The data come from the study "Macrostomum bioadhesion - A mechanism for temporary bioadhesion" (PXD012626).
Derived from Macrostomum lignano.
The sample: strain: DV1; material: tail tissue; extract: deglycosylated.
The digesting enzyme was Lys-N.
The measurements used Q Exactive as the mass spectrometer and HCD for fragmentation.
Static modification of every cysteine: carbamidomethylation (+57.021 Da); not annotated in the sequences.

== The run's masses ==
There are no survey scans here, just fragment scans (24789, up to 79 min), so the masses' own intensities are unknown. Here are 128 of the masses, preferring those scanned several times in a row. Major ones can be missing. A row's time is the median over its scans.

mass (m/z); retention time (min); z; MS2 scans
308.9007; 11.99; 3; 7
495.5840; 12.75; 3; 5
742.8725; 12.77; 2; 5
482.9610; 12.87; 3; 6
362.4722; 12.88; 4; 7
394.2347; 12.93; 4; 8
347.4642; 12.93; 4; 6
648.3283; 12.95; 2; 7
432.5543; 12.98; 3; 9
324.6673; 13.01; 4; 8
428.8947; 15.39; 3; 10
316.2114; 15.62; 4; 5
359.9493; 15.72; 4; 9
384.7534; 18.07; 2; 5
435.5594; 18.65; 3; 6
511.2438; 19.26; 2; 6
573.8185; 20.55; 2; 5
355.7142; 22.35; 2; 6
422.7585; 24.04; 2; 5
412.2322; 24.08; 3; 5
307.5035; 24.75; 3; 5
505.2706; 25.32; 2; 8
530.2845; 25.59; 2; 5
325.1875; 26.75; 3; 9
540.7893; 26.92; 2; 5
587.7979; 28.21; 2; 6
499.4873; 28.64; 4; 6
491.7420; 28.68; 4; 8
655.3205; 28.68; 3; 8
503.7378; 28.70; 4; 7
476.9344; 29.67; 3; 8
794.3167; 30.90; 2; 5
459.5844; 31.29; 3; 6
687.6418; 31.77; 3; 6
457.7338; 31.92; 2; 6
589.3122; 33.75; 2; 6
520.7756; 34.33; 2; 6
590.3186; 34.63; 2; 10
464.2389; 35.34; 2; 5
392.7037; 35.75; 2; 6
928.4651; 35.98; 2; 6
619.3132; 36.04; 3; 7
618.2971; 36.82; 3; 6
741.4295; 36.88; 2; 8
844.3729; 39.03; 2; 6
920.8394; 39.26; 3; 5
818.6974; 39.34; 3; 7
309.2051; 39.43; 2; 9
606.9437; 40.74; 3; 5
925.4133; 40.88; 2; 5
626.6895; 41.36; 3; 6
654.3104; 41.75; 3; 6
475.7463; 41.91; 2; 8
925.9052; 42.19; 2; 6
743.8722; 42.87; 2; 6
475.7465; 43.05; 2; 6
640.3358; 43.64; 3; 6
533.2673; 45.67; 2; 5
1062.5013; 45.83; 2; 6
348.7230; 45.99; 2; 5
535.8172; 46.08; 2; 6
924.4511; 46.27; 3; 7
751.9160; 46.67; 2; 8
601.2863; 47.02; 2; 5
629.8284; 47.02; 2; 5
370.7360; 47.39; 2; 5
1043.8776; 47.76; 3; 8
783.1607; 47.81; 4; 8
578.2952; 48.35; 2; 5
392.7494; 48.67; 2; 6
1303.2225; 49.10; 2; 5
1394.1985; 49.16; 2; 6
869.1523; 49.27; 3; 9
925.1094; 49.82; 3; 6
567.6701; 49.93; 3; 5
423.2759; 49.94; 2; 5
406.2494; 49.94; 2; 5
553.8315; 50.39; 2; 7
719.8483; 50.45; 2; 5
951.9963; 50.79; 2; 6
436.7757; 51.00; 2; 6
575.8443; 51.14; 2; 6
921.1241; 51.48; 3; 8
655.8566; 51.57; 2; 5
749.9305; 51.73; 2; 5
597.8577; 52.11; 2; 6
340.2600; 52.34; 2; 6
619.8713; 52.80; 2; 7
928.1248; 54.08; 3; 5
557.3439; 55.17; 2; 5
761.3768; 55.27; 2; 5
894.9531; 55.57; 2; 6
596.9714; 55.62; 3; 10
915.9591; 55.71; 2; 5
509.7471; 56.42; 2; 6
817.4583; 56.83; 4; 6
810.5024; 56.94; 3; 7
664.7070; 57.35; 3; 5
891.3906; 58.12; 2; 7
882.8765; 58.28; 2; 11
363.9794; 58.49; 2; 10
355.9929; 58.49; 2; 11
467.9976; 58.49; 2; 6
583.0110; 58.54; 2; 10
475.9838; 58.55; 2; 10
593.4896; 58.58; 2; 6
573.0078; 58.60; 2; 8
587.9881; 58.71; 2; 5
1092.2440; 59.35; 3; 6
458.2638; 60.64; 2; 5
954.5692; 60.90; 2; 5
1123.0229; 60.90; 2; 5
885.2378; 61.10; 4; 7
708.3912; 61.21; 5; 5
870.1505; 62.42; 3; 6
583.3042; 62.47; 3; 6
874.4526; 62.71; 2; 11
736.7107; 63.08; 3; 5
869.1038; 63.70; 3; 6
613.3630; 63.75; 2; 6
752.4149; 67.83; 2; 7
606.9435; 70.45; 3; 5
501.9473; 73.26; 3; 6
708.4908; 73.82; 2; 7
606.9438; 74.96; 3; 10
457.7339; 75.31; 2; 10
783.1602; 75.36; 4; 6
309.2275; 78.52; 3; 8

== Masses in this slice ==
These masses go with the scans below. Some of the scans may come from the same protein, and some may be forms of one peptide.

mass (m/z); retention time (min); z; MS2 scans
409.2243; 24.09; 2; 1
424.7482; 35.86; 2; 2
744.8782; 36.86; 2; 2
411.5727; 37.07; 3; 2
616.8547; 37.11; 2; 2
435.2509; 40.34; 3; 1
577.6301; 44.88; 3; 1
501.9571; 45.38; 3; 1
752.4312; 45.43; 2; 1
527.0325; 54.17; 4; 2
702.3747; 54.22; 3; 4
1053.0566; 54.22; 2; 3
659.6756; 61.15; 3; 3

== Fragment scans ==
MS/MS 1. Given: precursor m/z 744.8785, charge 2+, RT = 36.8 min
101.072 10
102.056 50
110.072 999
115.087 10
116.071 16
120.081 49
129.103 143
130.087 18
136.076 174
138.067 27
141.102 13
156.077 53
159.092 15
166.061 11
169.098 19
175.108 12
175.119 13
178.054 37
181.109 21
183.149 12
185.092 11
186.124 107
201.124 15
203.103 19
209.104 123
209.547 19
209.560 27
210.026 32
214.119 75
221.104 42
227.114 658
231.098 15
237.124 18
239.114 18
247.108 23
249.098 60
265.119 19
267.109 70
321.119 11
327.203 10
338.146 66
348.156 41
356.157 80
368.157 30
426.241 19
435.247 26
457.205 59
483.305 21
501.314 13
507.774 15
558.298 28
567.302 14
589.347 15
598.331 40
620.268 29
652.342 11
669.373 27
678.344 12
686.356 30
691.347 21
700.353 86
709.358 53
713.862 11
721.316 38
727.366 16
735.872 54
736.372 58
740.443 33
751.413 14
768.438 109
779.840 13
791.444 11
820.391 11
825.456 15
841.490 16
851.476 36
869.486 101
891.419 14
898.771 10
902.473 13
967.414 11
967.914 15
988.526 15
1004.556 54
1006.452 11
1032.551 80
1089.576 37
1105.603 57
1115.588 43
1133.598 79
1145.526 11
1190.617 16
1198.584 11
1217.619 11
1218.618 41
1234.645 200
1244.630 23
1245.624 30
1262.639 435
Interpretation: NVIRDAVTYTEHA, confident
Peak annotations: 227.114 y_2; 356.157 y_3; 457.205 y_4; 620.268 y_5; 721.316 y_6; 820.391 y_7; 891.419 y_8; 1006.452 y_9; 214.119 b_2; 327.203 b_3; 483.305 b_4; 598.331 b_5; 669.373 b_6; 768.438 b_7; 869.486 b_8; 435.247 b_8^2; 1032.551 b_9; 1133.598 b_10; 567.302 b_10^2; 1262.639 b_11; 700.353 b_12^2; 209.104 y_2-H2O; 338.146 y_3-H2O; 1145.526 y_10-NH3; 652.342 b_6-NH3; 751.413 b_7-NH3; 851.476 b_8-H2O; 426.241 b_8-H2O^2; 507.774 b_9-H2O^2; 1115.588 b_10-H2O; 558.298 b_10-H2O^2; 1244.630 b_11-H2O; 1245.624 b_11-NH3; 691.347 b_12-H2O^2; 186.124 a_2; 740.443 a_7; 841.490 a_8; 1004.556 a_9; 1105.603 a_10; 1234.645 a_11; 735.872 parent-H2O^2; 201.124 int VT; 203.103 int TE-CO; 231.098 int TE; 237.124 int TY-CO; 239.114 int EH-CO; 247.108 int TY-H2O; 249.098 int EH-H2O; 265.119 int TY; 267.109 int EH; 368.157 int TEH; 102.056 immonium E; 110.072 immonium H; 136.076 immonium Y; 736.372 parent-H2O^2 iso1

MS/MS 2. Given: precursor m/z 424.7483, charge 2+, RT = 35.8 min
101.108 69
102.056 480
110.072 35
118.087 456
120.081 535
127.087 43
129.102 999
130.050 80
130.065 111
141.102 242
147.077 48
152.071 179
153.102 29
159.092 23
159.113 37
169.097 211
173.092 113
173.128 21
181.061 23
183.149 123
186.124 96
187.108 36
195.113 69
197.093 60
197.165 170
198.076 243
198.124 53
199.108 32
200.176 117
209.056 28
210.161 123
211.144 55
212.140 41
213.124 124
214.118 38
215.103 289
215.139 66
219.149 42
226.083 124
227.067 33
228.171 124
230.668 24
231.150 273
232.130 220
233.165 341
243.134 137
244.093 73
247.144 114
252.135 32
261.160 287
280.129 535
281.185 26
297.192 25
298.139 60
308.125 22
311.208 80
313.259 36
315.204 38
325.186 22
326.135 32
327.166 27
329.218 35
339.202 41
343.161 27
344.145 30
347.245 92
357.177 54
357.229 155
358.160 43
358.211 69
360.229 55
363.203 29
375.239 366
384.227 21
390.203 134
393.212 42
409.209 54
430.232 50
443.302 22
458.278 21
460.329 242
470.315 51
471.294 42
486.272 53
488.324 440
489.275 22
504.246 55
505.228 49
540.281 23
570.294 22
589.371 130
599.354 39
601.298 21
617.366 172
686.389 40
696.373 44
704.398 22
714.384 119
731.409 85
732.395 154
Interpretation: KVFLENV, confident
Peak annotations: 118.087 y_1; 232.130 y_2; 228.171 b_2; 375.239 b_3; 488.324 b_4; 617.366 b_5; 731.409 b_6; 214.118 y_2-H2O; 215.103 y_2-NH3; 343.161 y_3-H2O; 344.145 y_3-NH3; 210.161 b_2-H2O; 211.144 b_2-NH3; 357.229 b_3-H2O; 358.211 b_3-NH3; 470.315 b_4-H2O; 471.294 b_4-NH3; 599.354 b_5-H2O; 714.384 b_6-NH3; 101.108 a_1; 200.176 a_2; 347.245 a_3; 460.329 a_4; 589.371 a_5; 357.177 int LEN; 360.229 int VFL; 390.203 int FLE; 489.275 int VFLE; 504.246 int FLEN; 102.056 immonium E; 120.081 immonium F

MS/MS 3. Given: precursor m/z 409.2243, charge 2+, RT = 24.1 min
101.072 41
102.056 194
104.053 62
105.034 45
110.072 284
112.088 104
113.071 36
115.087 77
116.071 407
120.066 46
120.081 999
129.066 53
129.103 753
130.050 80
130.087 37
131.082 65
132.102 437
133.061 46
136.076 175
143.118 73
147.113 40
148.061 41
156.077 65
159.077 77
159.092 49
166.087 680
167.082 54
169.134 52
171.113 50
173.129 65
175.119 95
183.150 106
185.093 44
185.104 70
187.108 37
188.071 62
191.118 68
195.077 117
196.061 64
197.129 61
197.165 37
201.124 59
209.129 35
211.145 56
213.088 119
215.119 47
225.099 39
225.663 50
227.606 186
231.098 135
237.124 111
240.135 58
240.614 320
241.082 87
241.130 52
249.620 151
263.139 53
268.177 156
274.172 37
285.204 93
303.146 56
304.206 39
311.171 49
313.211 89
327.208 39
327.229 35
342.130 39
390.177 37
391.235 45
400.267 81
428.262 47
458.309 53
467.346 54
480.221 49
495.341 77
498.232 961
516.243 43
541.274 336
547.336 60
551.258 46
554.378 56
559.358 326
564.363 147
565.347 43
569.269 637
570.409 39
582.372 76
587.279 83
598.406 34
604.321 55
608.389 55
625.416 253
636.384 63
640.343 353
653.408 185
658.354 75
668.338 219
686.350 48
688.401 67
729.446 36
Interpretation: EETRAVL, confident
Peak annotations: 132.102 y_1; 458.309 y_4; 559.358 y_5; 688.401 y_6; 516.243 b_4; 587.279 b_5; 686.350 b_6; 241.082 b_2-H2O; 342.130 b_3-H2O; 498.232 b_4-H2O; 249.620 b_4-H2O^2; 569.269 b_5-H2O; 668.338 b_6-H2O; 102.056 a_1; 231.098 a_2; 658.354 a_6; 428.262 int TRAV; 112.088 immonium R-NH3

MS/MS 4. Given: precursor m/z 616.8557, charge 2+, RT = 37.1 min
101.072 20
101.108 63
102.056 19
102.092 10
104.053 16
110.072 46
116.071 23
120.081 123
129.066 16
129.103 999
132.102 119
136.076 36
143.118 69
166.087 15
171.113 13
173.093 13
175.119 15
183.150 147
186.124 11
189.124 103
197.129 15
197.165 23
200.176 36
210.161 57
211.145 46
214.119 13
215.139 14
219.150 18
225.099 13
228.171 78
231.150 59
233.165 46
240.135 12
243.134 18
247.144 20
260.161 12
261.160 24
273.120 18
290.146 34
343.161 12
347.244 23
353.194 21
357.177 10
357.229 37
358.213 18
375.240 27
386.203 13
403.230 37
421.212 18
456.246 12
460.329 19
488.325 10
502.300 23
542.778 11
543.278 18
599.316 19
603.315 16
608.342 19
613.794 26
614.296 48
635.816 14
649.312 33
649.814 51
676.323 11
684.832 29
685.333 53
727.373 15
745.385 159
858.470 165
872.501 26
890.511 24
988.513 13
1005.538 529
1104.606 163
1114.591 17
Against scan 2, the neutral mass is about 384.21 Da heavier. Recurring here: scan 2's b_2, b_3 and b_4. Shifted by that mass: scan 2's y_1 to 502.300 (y_4 here).
Interpretation: KVFLENVIRD, confident
Peak annotations: 290.146 y_2; 403.230 y_3; 502.300 y_4; 745.385 y_6; 858.470 y_7; 1005.538 y_8; 1104.606 y_9; 228.171 b_2; 375.240 b_3; 488.325 b_4; 273.120 y_2-NH3; 386.203 y_3-NH3; 599.316 y_5-NH3; 727.373 y_6-H2O; 988.513 y_8-NH3; 210.161 b_2-H2O; 211.145 b_2-NH3; 357.229 b_3-H2O; 358.213 b_3-NH3; 101.108 a_1; 200.176 a_2; 347.244 a_3; 460.329 a_4; 608.342 parent-NH3^2; 186.124 int NV-CO; 214.119 int NV; 215.139 int LE-CO; 219.150 int VF-CO; 233.165 int FL-CO; 243.134 int LE; 247.144 int VF; 261.160 int FL; 343.161 int ENV; 357.177 int LEN; 456.246 int LENV; 102.056 immonium E; 120.081 immonium F

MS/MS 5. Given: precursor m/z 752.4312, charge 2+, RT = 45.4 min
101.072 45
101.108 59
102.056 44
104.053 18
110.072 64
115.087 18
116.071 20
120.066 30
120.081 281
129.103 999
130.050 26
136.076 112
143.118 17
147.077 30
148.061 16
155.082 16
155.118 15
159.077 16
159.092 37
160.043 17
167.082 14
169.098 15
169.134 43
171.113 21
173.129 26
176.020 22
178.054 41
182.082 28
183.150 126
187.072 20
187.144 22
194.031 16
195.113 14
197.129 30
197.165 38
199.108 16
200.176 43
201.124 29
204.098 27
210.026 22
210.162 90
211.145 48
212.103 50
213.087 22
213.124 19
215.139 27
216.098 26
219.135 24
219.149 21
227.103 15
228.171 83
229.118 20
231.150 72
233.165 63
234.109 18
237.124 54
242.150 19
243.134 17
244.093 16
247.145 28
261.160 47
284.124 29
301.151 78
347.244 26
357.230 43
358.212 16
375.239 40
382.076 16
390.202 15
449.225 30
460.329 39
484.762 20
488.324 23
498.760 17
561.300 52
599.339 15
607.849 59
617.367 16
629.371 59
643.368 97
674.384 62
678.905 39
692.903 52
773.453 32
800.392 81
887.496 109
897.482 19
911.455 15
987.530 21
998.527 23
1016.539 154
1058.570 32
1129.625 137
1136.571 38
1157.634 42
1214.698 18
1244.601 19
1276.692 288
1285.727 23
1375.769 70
Compared with scan 4, the neutral mass is about 271.15 Da heavier. The peaks in common include scan 4's b_2, b_3 and b_4. Shifted by that mass: that scan's y_2 to 561.300 (y_5 here), y_3 to 674.384 (y_6 here), y_4 to 773.453 (y_7 here), y_6 to 1016.539 (y_9 here), y_7 to 1129.625 (y_10 here).
Interpretation: KVFLENVIRDAVT, confident
Peak annotations: 120.066 y_1; 219.135 y_2; 561.300 y_5; 674.384 y_6; 773.453 y_7; 887.496 y_8; 1016.539 y_9; 1129.625 y_10; 1276.692 y_11; 1375.769 y_12; 228.171 b_2; 375.239 b_3; 488.324 b_4; 617.367 b_5; 1214.698 b_10; 607.849 b_10^2; 1285.727 b_11; 643.368 b_11^2; 692.903 b_12^2; 102.056 y_1-H2O; 201.124 y_2-H2O; 998.527 y_9-H2O; 210.162 b_2-H2O; 211.145 b_2-NH3; 357.230 b_3-H2O; 358.212 b_3-NH3; 599.339 b_10-NH3^2; 101.108 a_1; 200.176 a_2; 347.244 a_3; 460.329 a_4; 390.202 int FLE; 120.081 immonium F

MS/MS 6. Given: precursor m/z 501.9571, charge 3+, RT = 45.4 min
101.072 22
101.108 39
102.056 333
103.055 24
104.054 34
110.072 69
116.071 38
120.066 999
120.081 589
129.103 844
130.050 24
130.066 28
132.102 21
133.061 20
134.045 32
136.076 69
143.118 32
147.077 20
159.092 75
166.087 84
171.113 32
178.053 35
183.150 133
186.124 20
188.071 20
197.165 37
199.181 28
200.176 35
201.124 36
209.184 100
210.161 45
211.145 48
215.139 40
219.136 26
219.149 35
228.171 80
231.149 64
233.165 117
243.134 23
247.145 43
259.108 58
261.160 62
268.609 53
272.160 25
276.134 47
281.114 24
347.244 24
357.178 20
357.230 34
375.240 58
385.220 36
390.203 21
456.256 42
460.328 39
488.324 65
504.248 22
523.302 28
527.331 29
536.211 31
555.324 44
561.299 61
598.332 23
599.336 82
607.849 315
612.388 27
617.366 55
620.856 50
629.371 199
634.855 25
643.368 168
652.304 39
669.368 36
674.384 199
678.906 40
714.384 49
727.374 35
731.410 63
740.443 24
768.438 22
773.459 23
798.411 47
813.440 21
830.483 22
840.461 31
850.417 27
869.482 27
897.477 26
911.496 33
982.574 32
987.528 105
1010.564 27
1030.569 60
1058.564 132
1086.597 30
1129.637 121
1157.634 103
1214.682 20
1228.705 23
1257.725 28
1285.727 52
The same neutral mass as scan 5, in a different charge state and at about the same time. Shared peaks include that scan's b_10^2, b_11, b_11^2, y_1, y_2, y_5, y_6 and y_7.
Interpretation: KVFLENVIRDAVT, confident
Peak annotations: 120.066 y_1; 219.136 y_2; 561.299 y_5; 674.384 y_6; 773.459 y_7; 228.171 b_2; 375.240 b_3; 488.324 b_4; 617.366 b_5; 731.410 b_6; 830.483 b_7; 1214.682 b_10; 607.849 b_10^2; 1285.727 b_11; 643.368 b_11^2; 102.056 y_1-H2O; 201.124 y_2-H2O; 272.160 y_3-H2O; 869.482 y_8-H2O; 210.161 b_2-H2O; 211.145 b_2-NH3; 357.230 b_3-H2O; 714.384 b_6-NH3; 599.336 b_10-NH3^2; 634.855 b_11-NH3^2; 101.108 a_1; 200.176 a_2; 347.244 a_3; 460.328 a_4; 143.118 int AV-CO; 171.113 int AV; 215.139 int LE-CO; 219.149 int VF-CO; 233.165 int FL-CO; 243.134 int LE; 247.145 int VF; 261.160 int FL; 357.178 int LEN; 385.220 int IRD; 390.203 int FLE; 456.256 int IRDA; 504.248 int FLEN; 120.081 immonium F

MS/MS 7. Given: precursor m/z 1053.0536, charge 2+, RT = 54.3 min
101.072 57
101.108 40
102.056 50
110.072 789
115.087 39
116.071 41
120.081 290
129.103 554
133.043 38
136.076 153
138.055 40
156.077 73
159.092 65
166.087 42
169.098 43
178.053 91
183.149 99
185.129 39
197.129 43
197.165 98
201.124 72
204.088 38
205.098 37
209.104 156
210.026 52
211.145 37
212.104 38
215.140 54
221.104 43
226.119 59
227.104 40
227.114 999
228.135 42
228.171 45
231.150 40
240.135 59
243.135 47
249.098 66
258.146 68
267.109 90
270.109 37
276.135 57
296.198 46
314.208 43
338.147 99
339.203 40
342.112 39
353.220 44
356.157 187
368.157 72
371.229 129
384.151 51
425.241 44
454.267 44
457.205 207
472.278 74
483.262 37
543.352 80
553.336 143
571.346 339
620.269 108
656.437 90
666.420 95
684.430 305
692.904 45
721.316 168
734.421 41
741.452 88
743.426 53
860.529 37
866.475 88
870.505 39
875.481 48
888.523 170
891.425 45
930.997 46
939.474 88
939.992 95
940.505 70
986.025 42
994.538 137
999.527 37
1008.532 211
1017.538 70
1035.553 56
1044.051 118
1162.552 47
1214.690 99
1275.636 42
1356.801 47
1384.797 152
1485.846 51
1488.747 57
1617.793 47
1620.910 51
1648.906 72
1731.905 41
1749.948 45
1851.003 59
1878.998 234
Compared with scan 6, this peptide measures about 601.24 Da heavier. The peaks in common include scan 6's b_2 and b_10. Shifted by that mass: scan 6's y_1 to 721.316 (y_6 here), y_5 to 1162.552 (y_10 here), y_6 to 1275.636 (y_11 here).
Interpretation: KVFLENVIRDAVTYTEHA, confident
Peak annotations: 227.114 y_2; 356.157 y_3; 457.205 y_4; 620.269 y_5; 721.316 y_6; 891.425 y_8; 1162.552 y_10; 1275.636 y_11; 1488.747 y_13; 1617.793 y_14; 939.474 y_16^2; 228.171 b_2; 1214.690 b_10; 1384.797 b_12; 692.904 b_12^2; 1485.846 b_13; 743.426 b_13^2; 1648.906 b_14; 1749.948 b_15; 875.481 b_15^2; 1878.998 b_16; 1008.532 b_17^2; 209.104 y_2-H2O; 338.147 y_3-H2O; 211.145 b_2-NH3; 734.421 b_13-H2O^2; 866.475 b_15-H2O^2; 930.997 b_16-H2O^2; 999.527 b_17-H2O^2; 101.108 a_1; 1356.801 a_12; 1620.910 a_14; 1851.003 a_16; 1044.051 parent-H2O^2; 201.124 int VT; 215.140 int LE-CO; 243.135 int LE; 249.098 int EH-H2O; 267.109 int EH; 368.157 int TEH; 102.056 immonium E; 110.072 immonium H; 120.081 immonium F; 136.076 immonium Y

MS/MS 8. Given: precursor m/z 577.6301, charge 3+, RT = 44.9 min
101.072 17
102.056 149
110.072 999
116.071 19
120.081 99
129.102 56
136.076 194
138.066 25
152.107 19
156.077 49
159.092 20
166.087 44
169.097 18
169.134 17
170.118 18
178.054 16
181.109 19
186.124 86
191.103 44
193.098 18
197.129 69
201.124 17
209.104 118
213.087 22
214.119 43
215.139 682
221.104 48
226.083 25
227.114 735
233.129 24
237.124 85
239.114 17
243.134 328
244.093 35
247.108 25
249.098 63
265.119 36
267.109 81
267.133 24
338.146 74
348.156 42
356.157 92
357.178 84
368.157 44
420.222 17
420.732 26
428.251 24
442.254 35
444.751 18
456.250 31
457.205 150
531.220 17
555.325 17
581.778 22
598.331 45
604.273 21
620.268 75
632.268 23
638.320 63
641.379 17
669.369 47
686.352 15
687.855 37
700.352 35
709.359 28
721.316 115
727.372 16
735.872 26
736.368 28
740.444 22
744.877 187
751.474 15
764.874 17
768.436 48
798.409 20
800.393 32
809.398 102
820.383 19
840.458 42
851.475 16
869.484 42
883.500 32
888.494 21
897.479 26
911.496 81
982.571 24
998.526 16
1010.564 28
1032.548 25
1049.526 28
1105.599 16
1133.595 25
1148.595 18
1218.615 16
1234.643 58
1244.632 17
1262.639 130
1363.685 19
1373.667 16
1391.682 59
Compared with scan 1, the neutral mass is about 242.13 Da heavier. The peaks in common include scan 1's y_2, y_3, y_4, y_5, y_6 and y_7. Moved by the same mass: that scan's b_2 to 456.250 (b_4 here), b_5 to 840.458 (b_7 here), b_6 to 911.496 (b_8 here), b_7 to 1010.564 (b_9 here).
Interpretation: LENVIRDAVTYTEHA, confident
Peak annotations: 227.114 y_2; 356.157 y_3; 457.205 y_4; 620.268 y_5; 721.316 y_6; 820.383 y_7; 581.778 y_10^2; 638.320 y_11^2; 687.855 y_12^2; 744.877 y_13^2; 809.398 y_14^2; 243.134 b_2; 357.178 b_3; 456.250 b_4; 840.458 b_7; 420.732 b_7^2; 911.496 b_8; 1010.564 b_9; 209.104 y_2-H2O; 338.146 y_3-H2O; 735.872 y_13-H2O^2; 736.368 y_13-NH3^2; 800.393 y_14-H2O^2; 215.139 a_2; 428.251 a_4; 883.500 a_8; 982.571 a_9; 186.124 int NV-CO; 201.124 int VT; 214.119 int NV; 226.083 int EN-H2O; 237.124 int TY-CO; 239.114 int EH-CO; 244.093 int EN; 247.108 int TY-H2O; 249.098 int EH-H2O; 265.119 int TY; 267.109 int EH; 368.157 int TEH; 531.220 int YTEH; 102.056 immonium E; 110.072 immonium H; 136.076 immonium Y

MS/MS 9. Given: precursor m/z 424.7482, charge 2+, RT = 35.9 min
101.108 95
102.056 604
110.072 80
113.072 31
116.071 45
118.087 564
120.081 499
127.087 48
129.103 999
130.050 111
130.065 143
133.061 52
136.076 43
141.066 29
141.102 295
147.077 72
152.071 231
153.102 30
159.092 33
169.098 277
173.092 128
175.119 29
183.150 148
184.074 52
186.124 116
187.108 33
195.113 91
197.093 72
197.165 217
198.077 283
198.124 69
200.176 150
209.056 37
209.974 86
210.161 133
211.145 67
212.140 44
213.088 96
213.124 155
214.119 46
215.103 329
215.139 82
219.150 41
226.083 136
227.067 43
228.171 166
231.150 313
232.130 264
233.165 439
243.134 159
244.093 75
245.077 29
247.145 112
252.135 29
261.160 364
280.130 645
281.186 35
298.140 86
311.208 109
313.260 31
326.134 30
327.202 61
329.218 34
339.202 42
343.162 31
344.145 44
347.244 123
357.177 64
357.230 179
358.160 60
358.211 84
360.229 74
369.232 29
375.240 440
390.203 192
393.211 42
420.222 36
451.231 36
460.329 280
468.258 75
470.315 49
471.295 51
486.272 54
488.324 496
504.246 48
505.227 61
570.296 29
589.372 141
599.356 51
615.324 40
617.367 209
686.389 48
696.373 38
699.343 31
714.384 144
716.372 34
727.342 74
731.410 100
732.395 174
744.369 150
Same precursor as scan 2 and at about the same time. Recurring here: that scan's b_2, b_3, b_4, b_5, b_6, y_1 and y_2.
Interpretation: KVFLENV, confident
Peak annotations: 118.087 y_1; 232.130 y_2; 228.171 b_2; 375.240 b_3; 488.324 b_4; 617.367 b_5; 731.410 b_6; 214.119 y_2-H2O; 215.103 y_2-NH3; 343.162 y_3-H2O; 344.145 y_3-NH3; 210.161 b_2-H2O; 211.145 b_2-NH3; 357.230 b_3-H2O; 358.211 b_3-NH3; 470.315 b_4-H2O; 471.295 b_4-NH3; 599.356 b_5-H2O; 714.384 b_6-NH3; 101.108 a_1; 200.176 a_2; 347.244 a_3; 460.329 a_4; 589.372 a_5; 357.177 int LEN; 360.229 int VFL; 390.203 int FLE; 504.246 int FLEN; 102.056 immonium E; 120.081 immonium F

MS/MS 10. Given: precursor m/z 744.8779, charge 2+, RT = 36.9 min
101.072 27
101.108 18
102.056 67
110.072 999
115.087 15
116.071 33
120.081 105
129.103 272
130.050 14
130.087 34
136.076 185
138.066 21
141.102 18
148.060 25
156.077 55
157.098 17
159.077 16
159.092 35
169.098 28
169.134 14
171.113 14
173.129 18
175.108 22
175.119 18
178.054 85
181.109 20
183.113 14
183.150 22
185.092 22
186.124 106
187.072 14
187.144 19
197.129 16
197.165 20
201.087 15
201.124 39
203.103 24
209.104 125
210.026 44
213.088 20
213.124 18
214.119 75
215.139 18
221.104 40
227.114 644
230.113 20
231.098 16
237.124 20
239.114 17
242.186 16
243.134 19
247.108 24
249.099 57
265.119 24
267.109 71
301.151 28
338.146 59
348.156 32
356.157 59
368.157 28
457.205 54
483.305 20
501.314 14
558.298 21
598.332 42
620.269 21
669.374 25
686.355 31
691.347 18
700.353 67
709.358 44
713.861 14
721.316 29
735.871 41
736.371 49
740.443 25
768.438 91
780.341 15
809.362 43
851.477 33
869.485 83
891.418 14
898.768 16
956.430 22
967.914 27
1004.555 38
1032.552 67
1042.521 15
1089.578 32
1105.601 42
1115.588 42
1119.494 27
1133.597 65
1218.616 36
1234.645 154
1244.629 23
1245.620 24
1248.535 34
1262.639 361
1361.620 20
Same precursor as scan 1 and at about the same time. Recurring here: that scan's b_11, b_12^2, y_2, y_3, y_4, y_5, y_6 and y_8.
Interpretation: NVIRDAVTYTEHA, confident
Peak annotations: 227.114 y_2; 356.157 y_3; 457.205 y_4; 620.269 y_5; 721.316 y_6; 891.418 y_8; 214.119 b_2; 483.305 b_4; 598.332 b_5; 669.374 b_6; 768.438 b_7; 869.485 b_8; 1032.552 b_9; 1133.597 b_10; 1262.639 b_11; 700.353 b_12^2; 209.104 y_2-H2O; 338.146 y_3-H2O; 851.477 b_8-H2O; 1115.588 b_10-H2O; 558.298 b_10-H2O^2; 1244.629 b_11-H2O; 1245.620 b_11-NH3; 691.347 b_12-H2O^2; 186.124 a_2; 740.443 a_7; 1004.555 a_9; 1105.601 a_10; 1234.645 a_11; 735.871 parent-H2O^2; 159.077 int DA-CO; 171.113 int AV; 173.129 int VT-CO; 183.113 int VT-H2O; 187.072 int DA; 201.124 int VT; 203.103 int TE-CO; 213.088 int TE-H2O; 231.098 int TE; 237.124 int TY-CO; 239.114 int EH-CO; 247.108 int TY-H2O; 249.099 int EH-H2O; 265.119 int TY; 267.109 int EH; 368.157 int TEH; 102.056 immonium E; 110.072 immonium H; 136.076 immonium Y; 736.371 parent-H2O^2 iso1

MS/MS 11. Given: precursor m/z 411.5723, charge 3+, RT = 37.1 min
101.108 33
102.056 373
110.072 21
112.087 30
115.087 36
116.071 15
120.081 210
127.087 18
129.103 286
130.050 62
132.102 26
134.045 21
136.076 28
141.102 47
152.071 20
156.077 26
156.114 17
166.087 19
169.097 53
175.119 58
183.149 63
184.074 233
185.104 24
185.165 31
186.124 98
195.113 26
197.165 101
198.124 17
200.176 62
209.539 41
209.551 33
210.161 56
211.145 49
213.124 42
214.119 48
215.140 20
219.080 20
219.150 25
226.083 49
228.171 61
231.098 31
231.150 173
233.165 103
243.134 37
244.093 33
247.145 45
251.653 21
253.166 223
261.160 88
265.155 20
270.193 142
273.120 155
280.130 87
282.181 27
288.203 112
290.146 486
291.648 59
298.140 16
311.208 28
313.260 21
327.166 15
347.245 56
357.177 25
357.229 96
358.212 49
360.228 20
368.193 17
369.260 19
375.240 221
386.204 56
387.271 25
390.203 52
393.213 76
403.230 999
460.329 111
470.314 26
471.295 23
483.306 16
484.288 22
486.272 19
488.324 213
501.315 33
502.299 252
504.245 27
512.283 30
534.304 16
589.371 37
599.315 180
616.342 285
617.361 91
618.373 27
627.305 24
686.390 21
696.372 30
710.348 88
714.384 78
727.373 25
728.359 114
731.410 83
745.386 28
Same neutral mass as scan 4, in a different charge state and at about the same time. The peaks in common include scan 4's b_2, b_3, b_4, y_2, y_3, y_4 and y_6.
Interpretation: KVFLENVIRD, confident
Peak annotations: 134.045 y_1; 290.146 y_2; 403.230 y_3; 502.299 y_4; 251.653 y_4^2; 616.342 y_5; 745.386 y_6; 228.171 b_2; 375.240 b_3; 488.324 b_4; 617.361 b_5; 731.410 b_6; 273.120 y_2-NH3; 386.204 y_3-NH3; 484.288 y_4-H2O; 599.315 y_5-NH3; 727.373 y_6-H2O; 728.359 y_6-NH3; 210.161 b_2-H2O; 211.145 b_2-NH3; 357.229 b_3-H2O; 358.212 b_3-NH3; 470.314 b_4-H2O; 471.295 b_4-NH3; 714.384 b_6-NH3; 101.108 a_1; 200.176 a_2; 347.245 a_3; 460.329 a_4; 589.371 a_5; 186.124 int NV-CO; 214.119 int NV; 215.140 int LE-CO; 219.150 int VF-CO; 226.083 int EN-H2O; 233.165 int FL-CO; 243.134 int LE; 244.093 int EN; 247.145 int VF; 261.160 int FL; 270.193 int IR; 357.177 int LEN; 360.228 int VFL; 369.260 int VIR; 390.203 int FLE; 483.306 int NVIR; 504.245 int FLEN; 102.056 immonium E; 112.087 immonium R-NH3; 120.081 immonium F

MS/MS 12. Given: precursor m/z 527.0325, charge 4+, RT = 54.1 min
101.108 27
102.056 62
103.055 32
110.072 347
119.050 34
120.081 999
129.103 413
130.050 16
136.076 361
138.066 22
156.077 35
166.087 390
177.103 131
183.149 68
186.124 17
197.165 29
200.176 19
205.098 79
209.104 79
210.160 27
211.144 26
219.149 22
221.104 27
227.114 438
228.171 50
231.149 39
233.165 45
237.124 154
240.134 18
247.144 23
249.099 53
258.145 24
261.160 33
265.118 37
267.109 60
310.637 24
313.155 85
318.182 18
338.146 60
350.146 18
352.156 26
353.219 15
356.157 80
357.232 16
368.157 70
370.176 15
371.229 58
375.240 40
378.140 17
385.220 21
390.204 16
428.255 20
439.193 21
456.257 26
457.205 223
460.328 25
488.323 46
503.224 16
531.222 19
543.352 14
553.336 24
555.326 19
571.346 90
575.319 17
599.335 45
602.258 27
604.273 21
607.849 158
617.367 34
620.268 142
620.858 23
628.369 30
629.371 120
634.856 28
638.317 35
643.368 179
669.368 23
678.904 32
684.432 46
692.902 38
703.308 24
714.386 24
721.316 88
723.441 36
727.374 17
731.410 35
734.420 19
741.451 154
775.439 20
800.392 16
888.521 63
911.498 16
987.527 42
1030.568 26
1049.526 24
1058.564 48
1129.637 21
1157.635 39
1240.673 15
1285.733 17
The same neutral mass as scan 7, at another charge and at about the same time. Shared peaks include that scan's b_2, b_12^2, y_2, y_3, y_4, y_5 and y_6.
Interpretation: KVFLENVIRDAVTYTEHA, confident
Peak annotations: 227.114 y_2; 356.157 y_3; 457.205 y_4; 620.268 y_5; 310.637 y_5^2; 721.316 y_6; 638.317 y_11^2; 228.171 b_2; 375.240 b_3; 488.323 b_4; 617.367 b_5; 731.410 b_6; 607.849 b_10^2; 1285.733 b_11; 643.368 b_11^2; 692.902 b_12^2; 209.104 y_2-H2O; 338.146 y_3-H2O; 439.193 y_4-H2O; 602.258 y_5-H2O; 703.308 y_6-H2O; 352.156 y_6-H2O^2; 800.392 y_14-H2O^2; 210.160 b_2-H2O; 211.144 b_2-NH3; 357.232 b_3-H2O; 714.386 b_6-NH3; 599.335 b_10-NH3^2; 634.856 b_11-NH3^2; 734.420 b_13-H2O^2; 101.108 a_1; 200.176 a_2; 460.328 a_4; 219.149 int VF-CO; 233.165 int FL-CO; 237.124 int TY-CO; 247.144 int VF; 249.099 int EH-H2O; 261.160 int FL; 265.118 int TY; 267.109 int EH; 350.146 int TEH-H2O; 368.157 int TEH; 385.220 int IRD; 390.204 int FLE; 456.257 int IRDA; 531.222 int YTEH; 102.056 immonium E; 110.072 immonium H; 120.081 immonium F; 136.076 immonium Y

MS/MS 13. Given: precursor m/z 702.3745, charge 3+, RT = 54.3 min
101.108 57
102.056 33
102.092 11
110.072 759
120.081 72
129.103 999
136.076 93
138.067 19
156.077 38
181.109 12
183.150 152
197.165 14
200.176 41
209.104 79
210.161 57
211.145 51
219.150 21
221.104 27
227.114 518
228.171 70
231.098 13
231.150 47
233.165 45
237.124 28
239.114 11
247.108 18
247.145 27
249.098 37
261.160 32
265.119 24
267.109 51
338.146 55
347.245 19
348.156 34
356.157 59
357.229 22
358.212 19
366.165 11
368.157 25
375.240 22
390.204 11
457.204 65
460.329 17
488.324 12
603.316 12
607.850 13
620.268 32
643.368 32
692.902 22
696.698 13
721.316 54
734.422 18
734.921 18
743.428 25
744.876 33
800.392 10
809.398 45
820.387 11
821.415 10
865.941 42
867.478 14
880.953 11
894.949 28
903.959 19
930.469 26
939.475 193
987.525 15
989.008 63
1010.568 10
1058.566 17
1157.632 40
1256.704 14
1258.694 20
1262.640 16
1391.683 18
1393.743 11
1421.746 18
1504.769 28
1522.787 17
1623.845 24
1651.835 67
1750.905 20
The same neutral mass as scan 12, in a different charge state and at about the same time. The peaks in common include scan 12's b_10^2, b_11^2, b_12^2, y_2, y_3, y_4, y_5 and y_6.
Interpretation: KVFLENVIRDAVTYTEHA, confident
Peak annotations: 227.114 y_2; 356.157 y_3; 457.204 y_4; 620.268 y_5; 721.316 y_6; 820.387 y_7; 744.876 y_13^2; 809.398 y_14^2; 865.941 y_15^2; 939.475 y_16^2; 989.008 y_17^2; 228.171 b_2; 375.240 b_3; 488.324 b_4; 607.850 b_10^2; 643.368 b_11^2; 692.902 b_12^2; 743.428 b_13^2; 209.104 y_2-H2O; 338.146 y_3-H2O; 800.392 y_14-H2O^2; 930.469 y_16-H2O^2; 210.161 b_2-H2O; 211.145 b_2-NH3; 357.229 b_3-H2O; 358.212 b_3-NH3; 734.422 b_13-H2O^2; 101.108 a_1; 200.176 a_2; 347.245 a_3; 460.329 a_4; 696.698 parent-NH3^3; 219.150 int VF-CO; 231.098 int TE; 233.165 int FL-CO; 237.124 int TY-CO; 239.114 int EH-CO; 247.108 int TY-H2O; 247.145 int VF; 249.098 int EH-H2O; 261.160 int FL; 265.119 int TY; 267.109 int EH; 348.156 int TYT-H2O; 366.165 int TYT; 368.157 int TEH; 390.204 int FLE; 102.056 immonium E; 110.072 immonium H; 120.081 immonium F; 136.076 immonium Y; 734.921 b_13-H2O^2 iso1

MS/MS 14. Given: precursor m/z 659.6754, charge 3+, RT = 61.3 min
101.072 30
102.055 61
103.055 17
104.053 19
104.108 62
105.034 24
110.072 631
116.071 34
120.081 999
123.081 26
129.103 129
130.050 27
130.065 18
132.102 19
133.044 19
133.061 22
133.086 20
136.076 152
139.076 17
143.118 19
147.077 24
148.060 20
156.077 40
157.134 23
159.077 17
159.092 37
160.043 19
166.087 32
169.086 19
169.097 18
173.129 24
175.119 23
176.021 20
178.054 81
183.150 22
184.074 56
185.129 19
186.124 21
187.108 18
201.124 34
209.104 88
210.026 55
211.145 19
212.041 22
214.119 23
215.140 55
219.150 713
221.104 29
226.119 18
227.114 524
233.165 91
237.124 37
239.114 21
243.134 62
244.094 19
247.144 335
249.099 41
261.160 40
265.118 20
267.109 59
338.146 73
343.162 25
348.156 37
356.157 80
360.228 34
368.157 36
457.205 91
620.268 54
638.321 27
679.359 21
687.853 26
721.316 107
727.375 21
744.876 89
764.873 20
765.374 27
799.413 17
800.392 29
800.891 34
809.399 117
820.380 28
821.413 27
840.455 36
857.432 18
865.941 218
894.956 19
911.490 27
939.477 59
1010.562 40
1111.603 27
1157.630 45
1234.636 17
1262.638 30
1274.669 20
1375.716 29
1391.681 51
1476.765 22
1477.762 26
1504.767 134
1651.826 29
Against scan 7, the neutral mass is about 128.09 Da lighter. Recurring here: that scan's y_2, y_3, y_4, y_5, y_6 and y_16^2.
Interpretation: VFLENVIRDAVTYTEHA, confident
Peak annotations: 227.114 y_2; 356.157 y_3; 457.205 y_4; 620.268 y_5; 721.316 y_6; 820.380 y_7; 638.321 y_11^2; 687.853 y_12^2; 744.876 y_13^2; 809.399 y_14^2; 865.941 y_15^2; 939.477 y_16^2; 247.144 b_2; 360.228 b_3; 1157.630 b_10; 209.104 y_2-H2O; 338.146 y_3-H2O; 800.392 y_14-H2O^2; 800.891 y_14-NH3^2; 857.432 y_15-NH3^2; 219.150 a_2; 173.129 int VT-CO; 186.124 int NV-CO; 201.124 int VT; 214.119 int NV; 215.140 int LE-CO; 233.165 int FL-CO; 237.124 int TY-CO; 239.114 int EH-CO; 243.134 int LE; 244.094 int EN; 249.099 int EH-H2O; 261.160 int FL; 265.118 int TY; 267.109 int EH; 343.162 int ENV; 368.157 int TEH; 102.055 immonium E; 110.072 immonium H; 120.081 immonium F; 136.076 immonium Y

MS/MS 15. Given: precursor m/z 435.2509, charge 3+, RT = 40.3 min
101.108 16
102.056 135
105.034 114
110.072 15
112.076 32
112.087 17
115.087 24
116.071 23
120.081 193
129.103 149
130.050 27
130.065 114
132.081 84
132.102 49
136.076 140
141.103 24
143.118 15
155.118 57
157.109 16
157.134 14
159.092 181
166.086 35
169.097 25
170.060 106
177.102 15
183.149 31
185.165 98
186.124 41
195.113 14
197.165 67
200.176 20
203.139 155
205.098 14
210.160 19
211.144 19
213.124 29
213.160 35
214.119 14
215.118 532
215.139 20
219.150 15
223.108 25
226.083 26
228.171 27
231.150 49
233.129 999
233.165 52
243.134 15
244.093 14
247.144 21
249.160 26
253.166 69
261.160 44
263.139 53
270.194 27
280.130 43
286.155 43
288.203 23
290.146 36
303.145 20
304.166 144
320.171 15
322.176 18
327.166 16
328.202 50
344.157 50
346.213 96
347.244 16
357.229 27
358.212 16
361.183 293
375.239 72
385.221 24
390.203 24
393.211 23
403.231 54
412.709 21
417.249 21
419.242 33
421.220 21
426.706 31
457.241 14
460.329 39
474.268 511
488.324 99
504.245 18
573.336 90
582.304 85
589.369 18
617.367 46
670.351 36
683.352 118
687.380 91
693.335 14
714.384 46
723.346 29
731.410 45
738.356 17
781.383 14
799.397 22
Against scan 4, the neutral mass is about 71.03 Da heavier. Recurring here: that scan's b_2, b_3 and b_4. Shifted by that mass: that scan's y_2 to 361.183 (y_3 here), y_3 to 474.268 (y_4 here), y_4 to 573.336 (y_5 here).
Interpretation: KVFLENVIRDA, confident
Peak annotations: 361.183 y_3; 474.268 y_4; 573.336 y_5; 687.380 y_6; 228.171 b_2; 375.239 b_3; 488.324 b_4; 617.367 b_5; 731.410 b_6; 344.157 y_3-NH3; 457.241 y_4-NH3; 670.351 y_6-NH3; 799.397 y_7-NH3; 210.160 b_2-H2O; 211.144 b_2-NH3; 357.229 b_3-H2O; 358.212 b_3-NH3; 714.384 b_6-NH3; 101.108 a_1; 200.176 a_2; 347.244 a_3; 460.329 a_4; 589.369 a_5; 385.221 int IRD; 390.203 int FLE; 504.245 int FLEN; 102.056 immonium E; 112.087 immonium R-NH3; 120.081 immonium F

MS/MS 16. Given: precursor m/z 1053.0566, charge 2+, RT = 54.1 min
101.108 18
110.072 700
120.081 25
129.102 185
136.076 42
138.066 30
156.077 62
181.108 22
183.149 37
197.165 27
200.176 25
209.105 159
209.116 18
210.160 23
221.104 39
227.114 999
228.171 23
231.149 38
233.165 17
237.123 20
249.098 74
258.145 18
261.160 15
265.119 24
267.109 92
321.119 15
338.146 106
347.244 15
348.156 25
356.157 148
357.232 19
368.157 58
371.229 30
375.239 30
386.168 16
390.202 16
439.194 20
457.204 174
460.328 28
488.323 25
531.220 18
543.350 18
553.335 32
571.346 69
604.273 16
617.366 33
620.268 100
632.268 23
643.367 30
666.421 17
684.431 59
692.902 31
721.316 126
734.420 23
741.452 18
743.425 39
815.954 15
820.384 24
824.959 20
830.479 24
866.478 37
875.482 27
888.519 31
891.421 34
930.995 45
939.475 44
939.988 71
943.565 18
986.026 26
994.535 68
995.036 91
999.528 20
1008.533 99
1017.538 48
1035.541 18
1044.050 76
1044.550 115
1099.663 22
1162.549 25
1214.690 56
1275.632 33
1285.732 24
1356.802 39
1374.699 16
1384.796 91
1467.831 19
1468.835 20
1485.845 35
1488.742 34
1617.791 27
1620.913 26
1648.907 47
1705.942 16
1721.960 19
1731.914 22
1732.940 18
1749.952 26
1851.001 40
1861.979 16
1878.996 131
Same neutral mass as scan 12, at another charge and at about the same time. Shared peaks include scan 12's b_11, b_11^2, b_12^2, y_2, y_3, y_4, y_5 and y_6.
Interpretation: KVFLENVIRDAVTYTEHA, confident
Peak annotations: 227.114 y_2; 356.157 y_3; 457.204 y_4; 620.268 y_5; 721.316 y_6; 820.384 y_7; 891.421 y_8; 1162.549 y_10; 1275.632 y_11; 1374.699 y_12; 1488.742 y_13; 1617.791 y_14; 939.475 y_16^2; 228.171 b_2; 375.239 b_3; 488.323 b_4; 617.366 b_5; 830.479 b_7; 943.565 b_8; 1099.663 b_9; 1214.690 b_10; 1285.732 b_11; 643.367 b_11^2; 1384.796 b_12; 692.902 b_12^2; 1485.845 b_13; 743.425 b_13^2; 1648.907 b_14; 824.959 b_14^2; 1749.952 b_15; 875.482 b_15^2; 1878.996 b_16; 1008.533 b_17^2; 209.105 y_2-H2O; 338.146 y_3-H2O; 439.194 y_4-H2O; 210.160 b_2-H2O; 357.232 b_3-H2O; 1467.831 b_13-H2O; 734.420 b_13-H2O^2; 815.954 b_14-H2O^2; 1732.940 b_15-NH3; 866.478 b_15-H2O^2; 1861.979 b_16-NH3; 930.995 b_16-H2O^2; 999.528 b_17-H2O^2; 101.108 a_1; 200.176 a_2; 347.244 a_3; 460.328 a_4; 1356.802 a_12; 1620.913 a_14; 1721.960 a_15; 1851.001 a_16; 1044.050 parent-H2O^2; 1044.550 parent-NH3^2; 233.165 int FL-CO; 237.123 int TY-CO; 249.098 int EH-H2O; 261.160 int FL; 265.119 int TY; 267.109 int EH; 368.157 int TEH; 390.202 int FLE; 531.220 int YTEH; 110.072 immonium H; 120.081 immonium F; 136.076 immonium Y; 1468.835 b_13-H2O iso1

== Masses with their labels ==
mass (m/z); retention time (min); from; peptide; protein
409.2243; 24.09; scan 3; EETRAVL; Histone H4 (A0A1I8JLE2)
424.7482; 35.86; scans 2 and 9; KVFLENV; Histone H4 (A0A1I8JLE2)
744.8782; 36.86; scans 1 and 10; NVIRDAVTYTEHA; Histone H4 (A0A1I8JLE2)
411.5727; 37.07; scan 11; KVFLENVIRD; Histone H4 (A0A1I8JLE2)
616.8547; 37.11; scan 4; KVFLENVIRD; Histone H4 (A0A1I8JLE2)
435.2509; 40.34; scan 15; KVFLENVIRDA; Histone H4 (A0A1I8JLE2)
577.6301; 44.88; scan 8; LENVIRDAVTYTEHA; Histone H4 (A0A1I8JLE2)
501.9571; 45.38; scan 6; KVFLENVIRDAVT; Histone H4 (A0A1I8JLE2)
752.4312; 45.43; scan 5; KVFLENVIRDAVT; Histone H4 (A0A1I8JLE2)
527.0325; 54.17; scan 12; KVFLENVIRDAVTYTEHA; Histone H4 (A0A1I8JLE2)
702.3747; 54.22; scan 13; KVFLENVIRDAVTYTEHA; Histone H4 (A0A1I8JLE2)
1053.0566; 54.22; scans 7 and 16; KVFLENVIRDAVTYTEHA; Histone H4 (A0A1I8JLE2)
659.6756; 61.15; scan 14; VFLENVIRDAVTYTEHA; Histone H4 (A0A1I8JLE2)

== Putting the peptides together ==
- Scans 1, 2, 3, 4, 5, 6, 7, 8, 9, 10, 11, 12, 13, 14, 15 and 16: 9 peptides of Histone H4 (A0A1I8JLE2). These scans cover residues 46-70 of its 142 residues.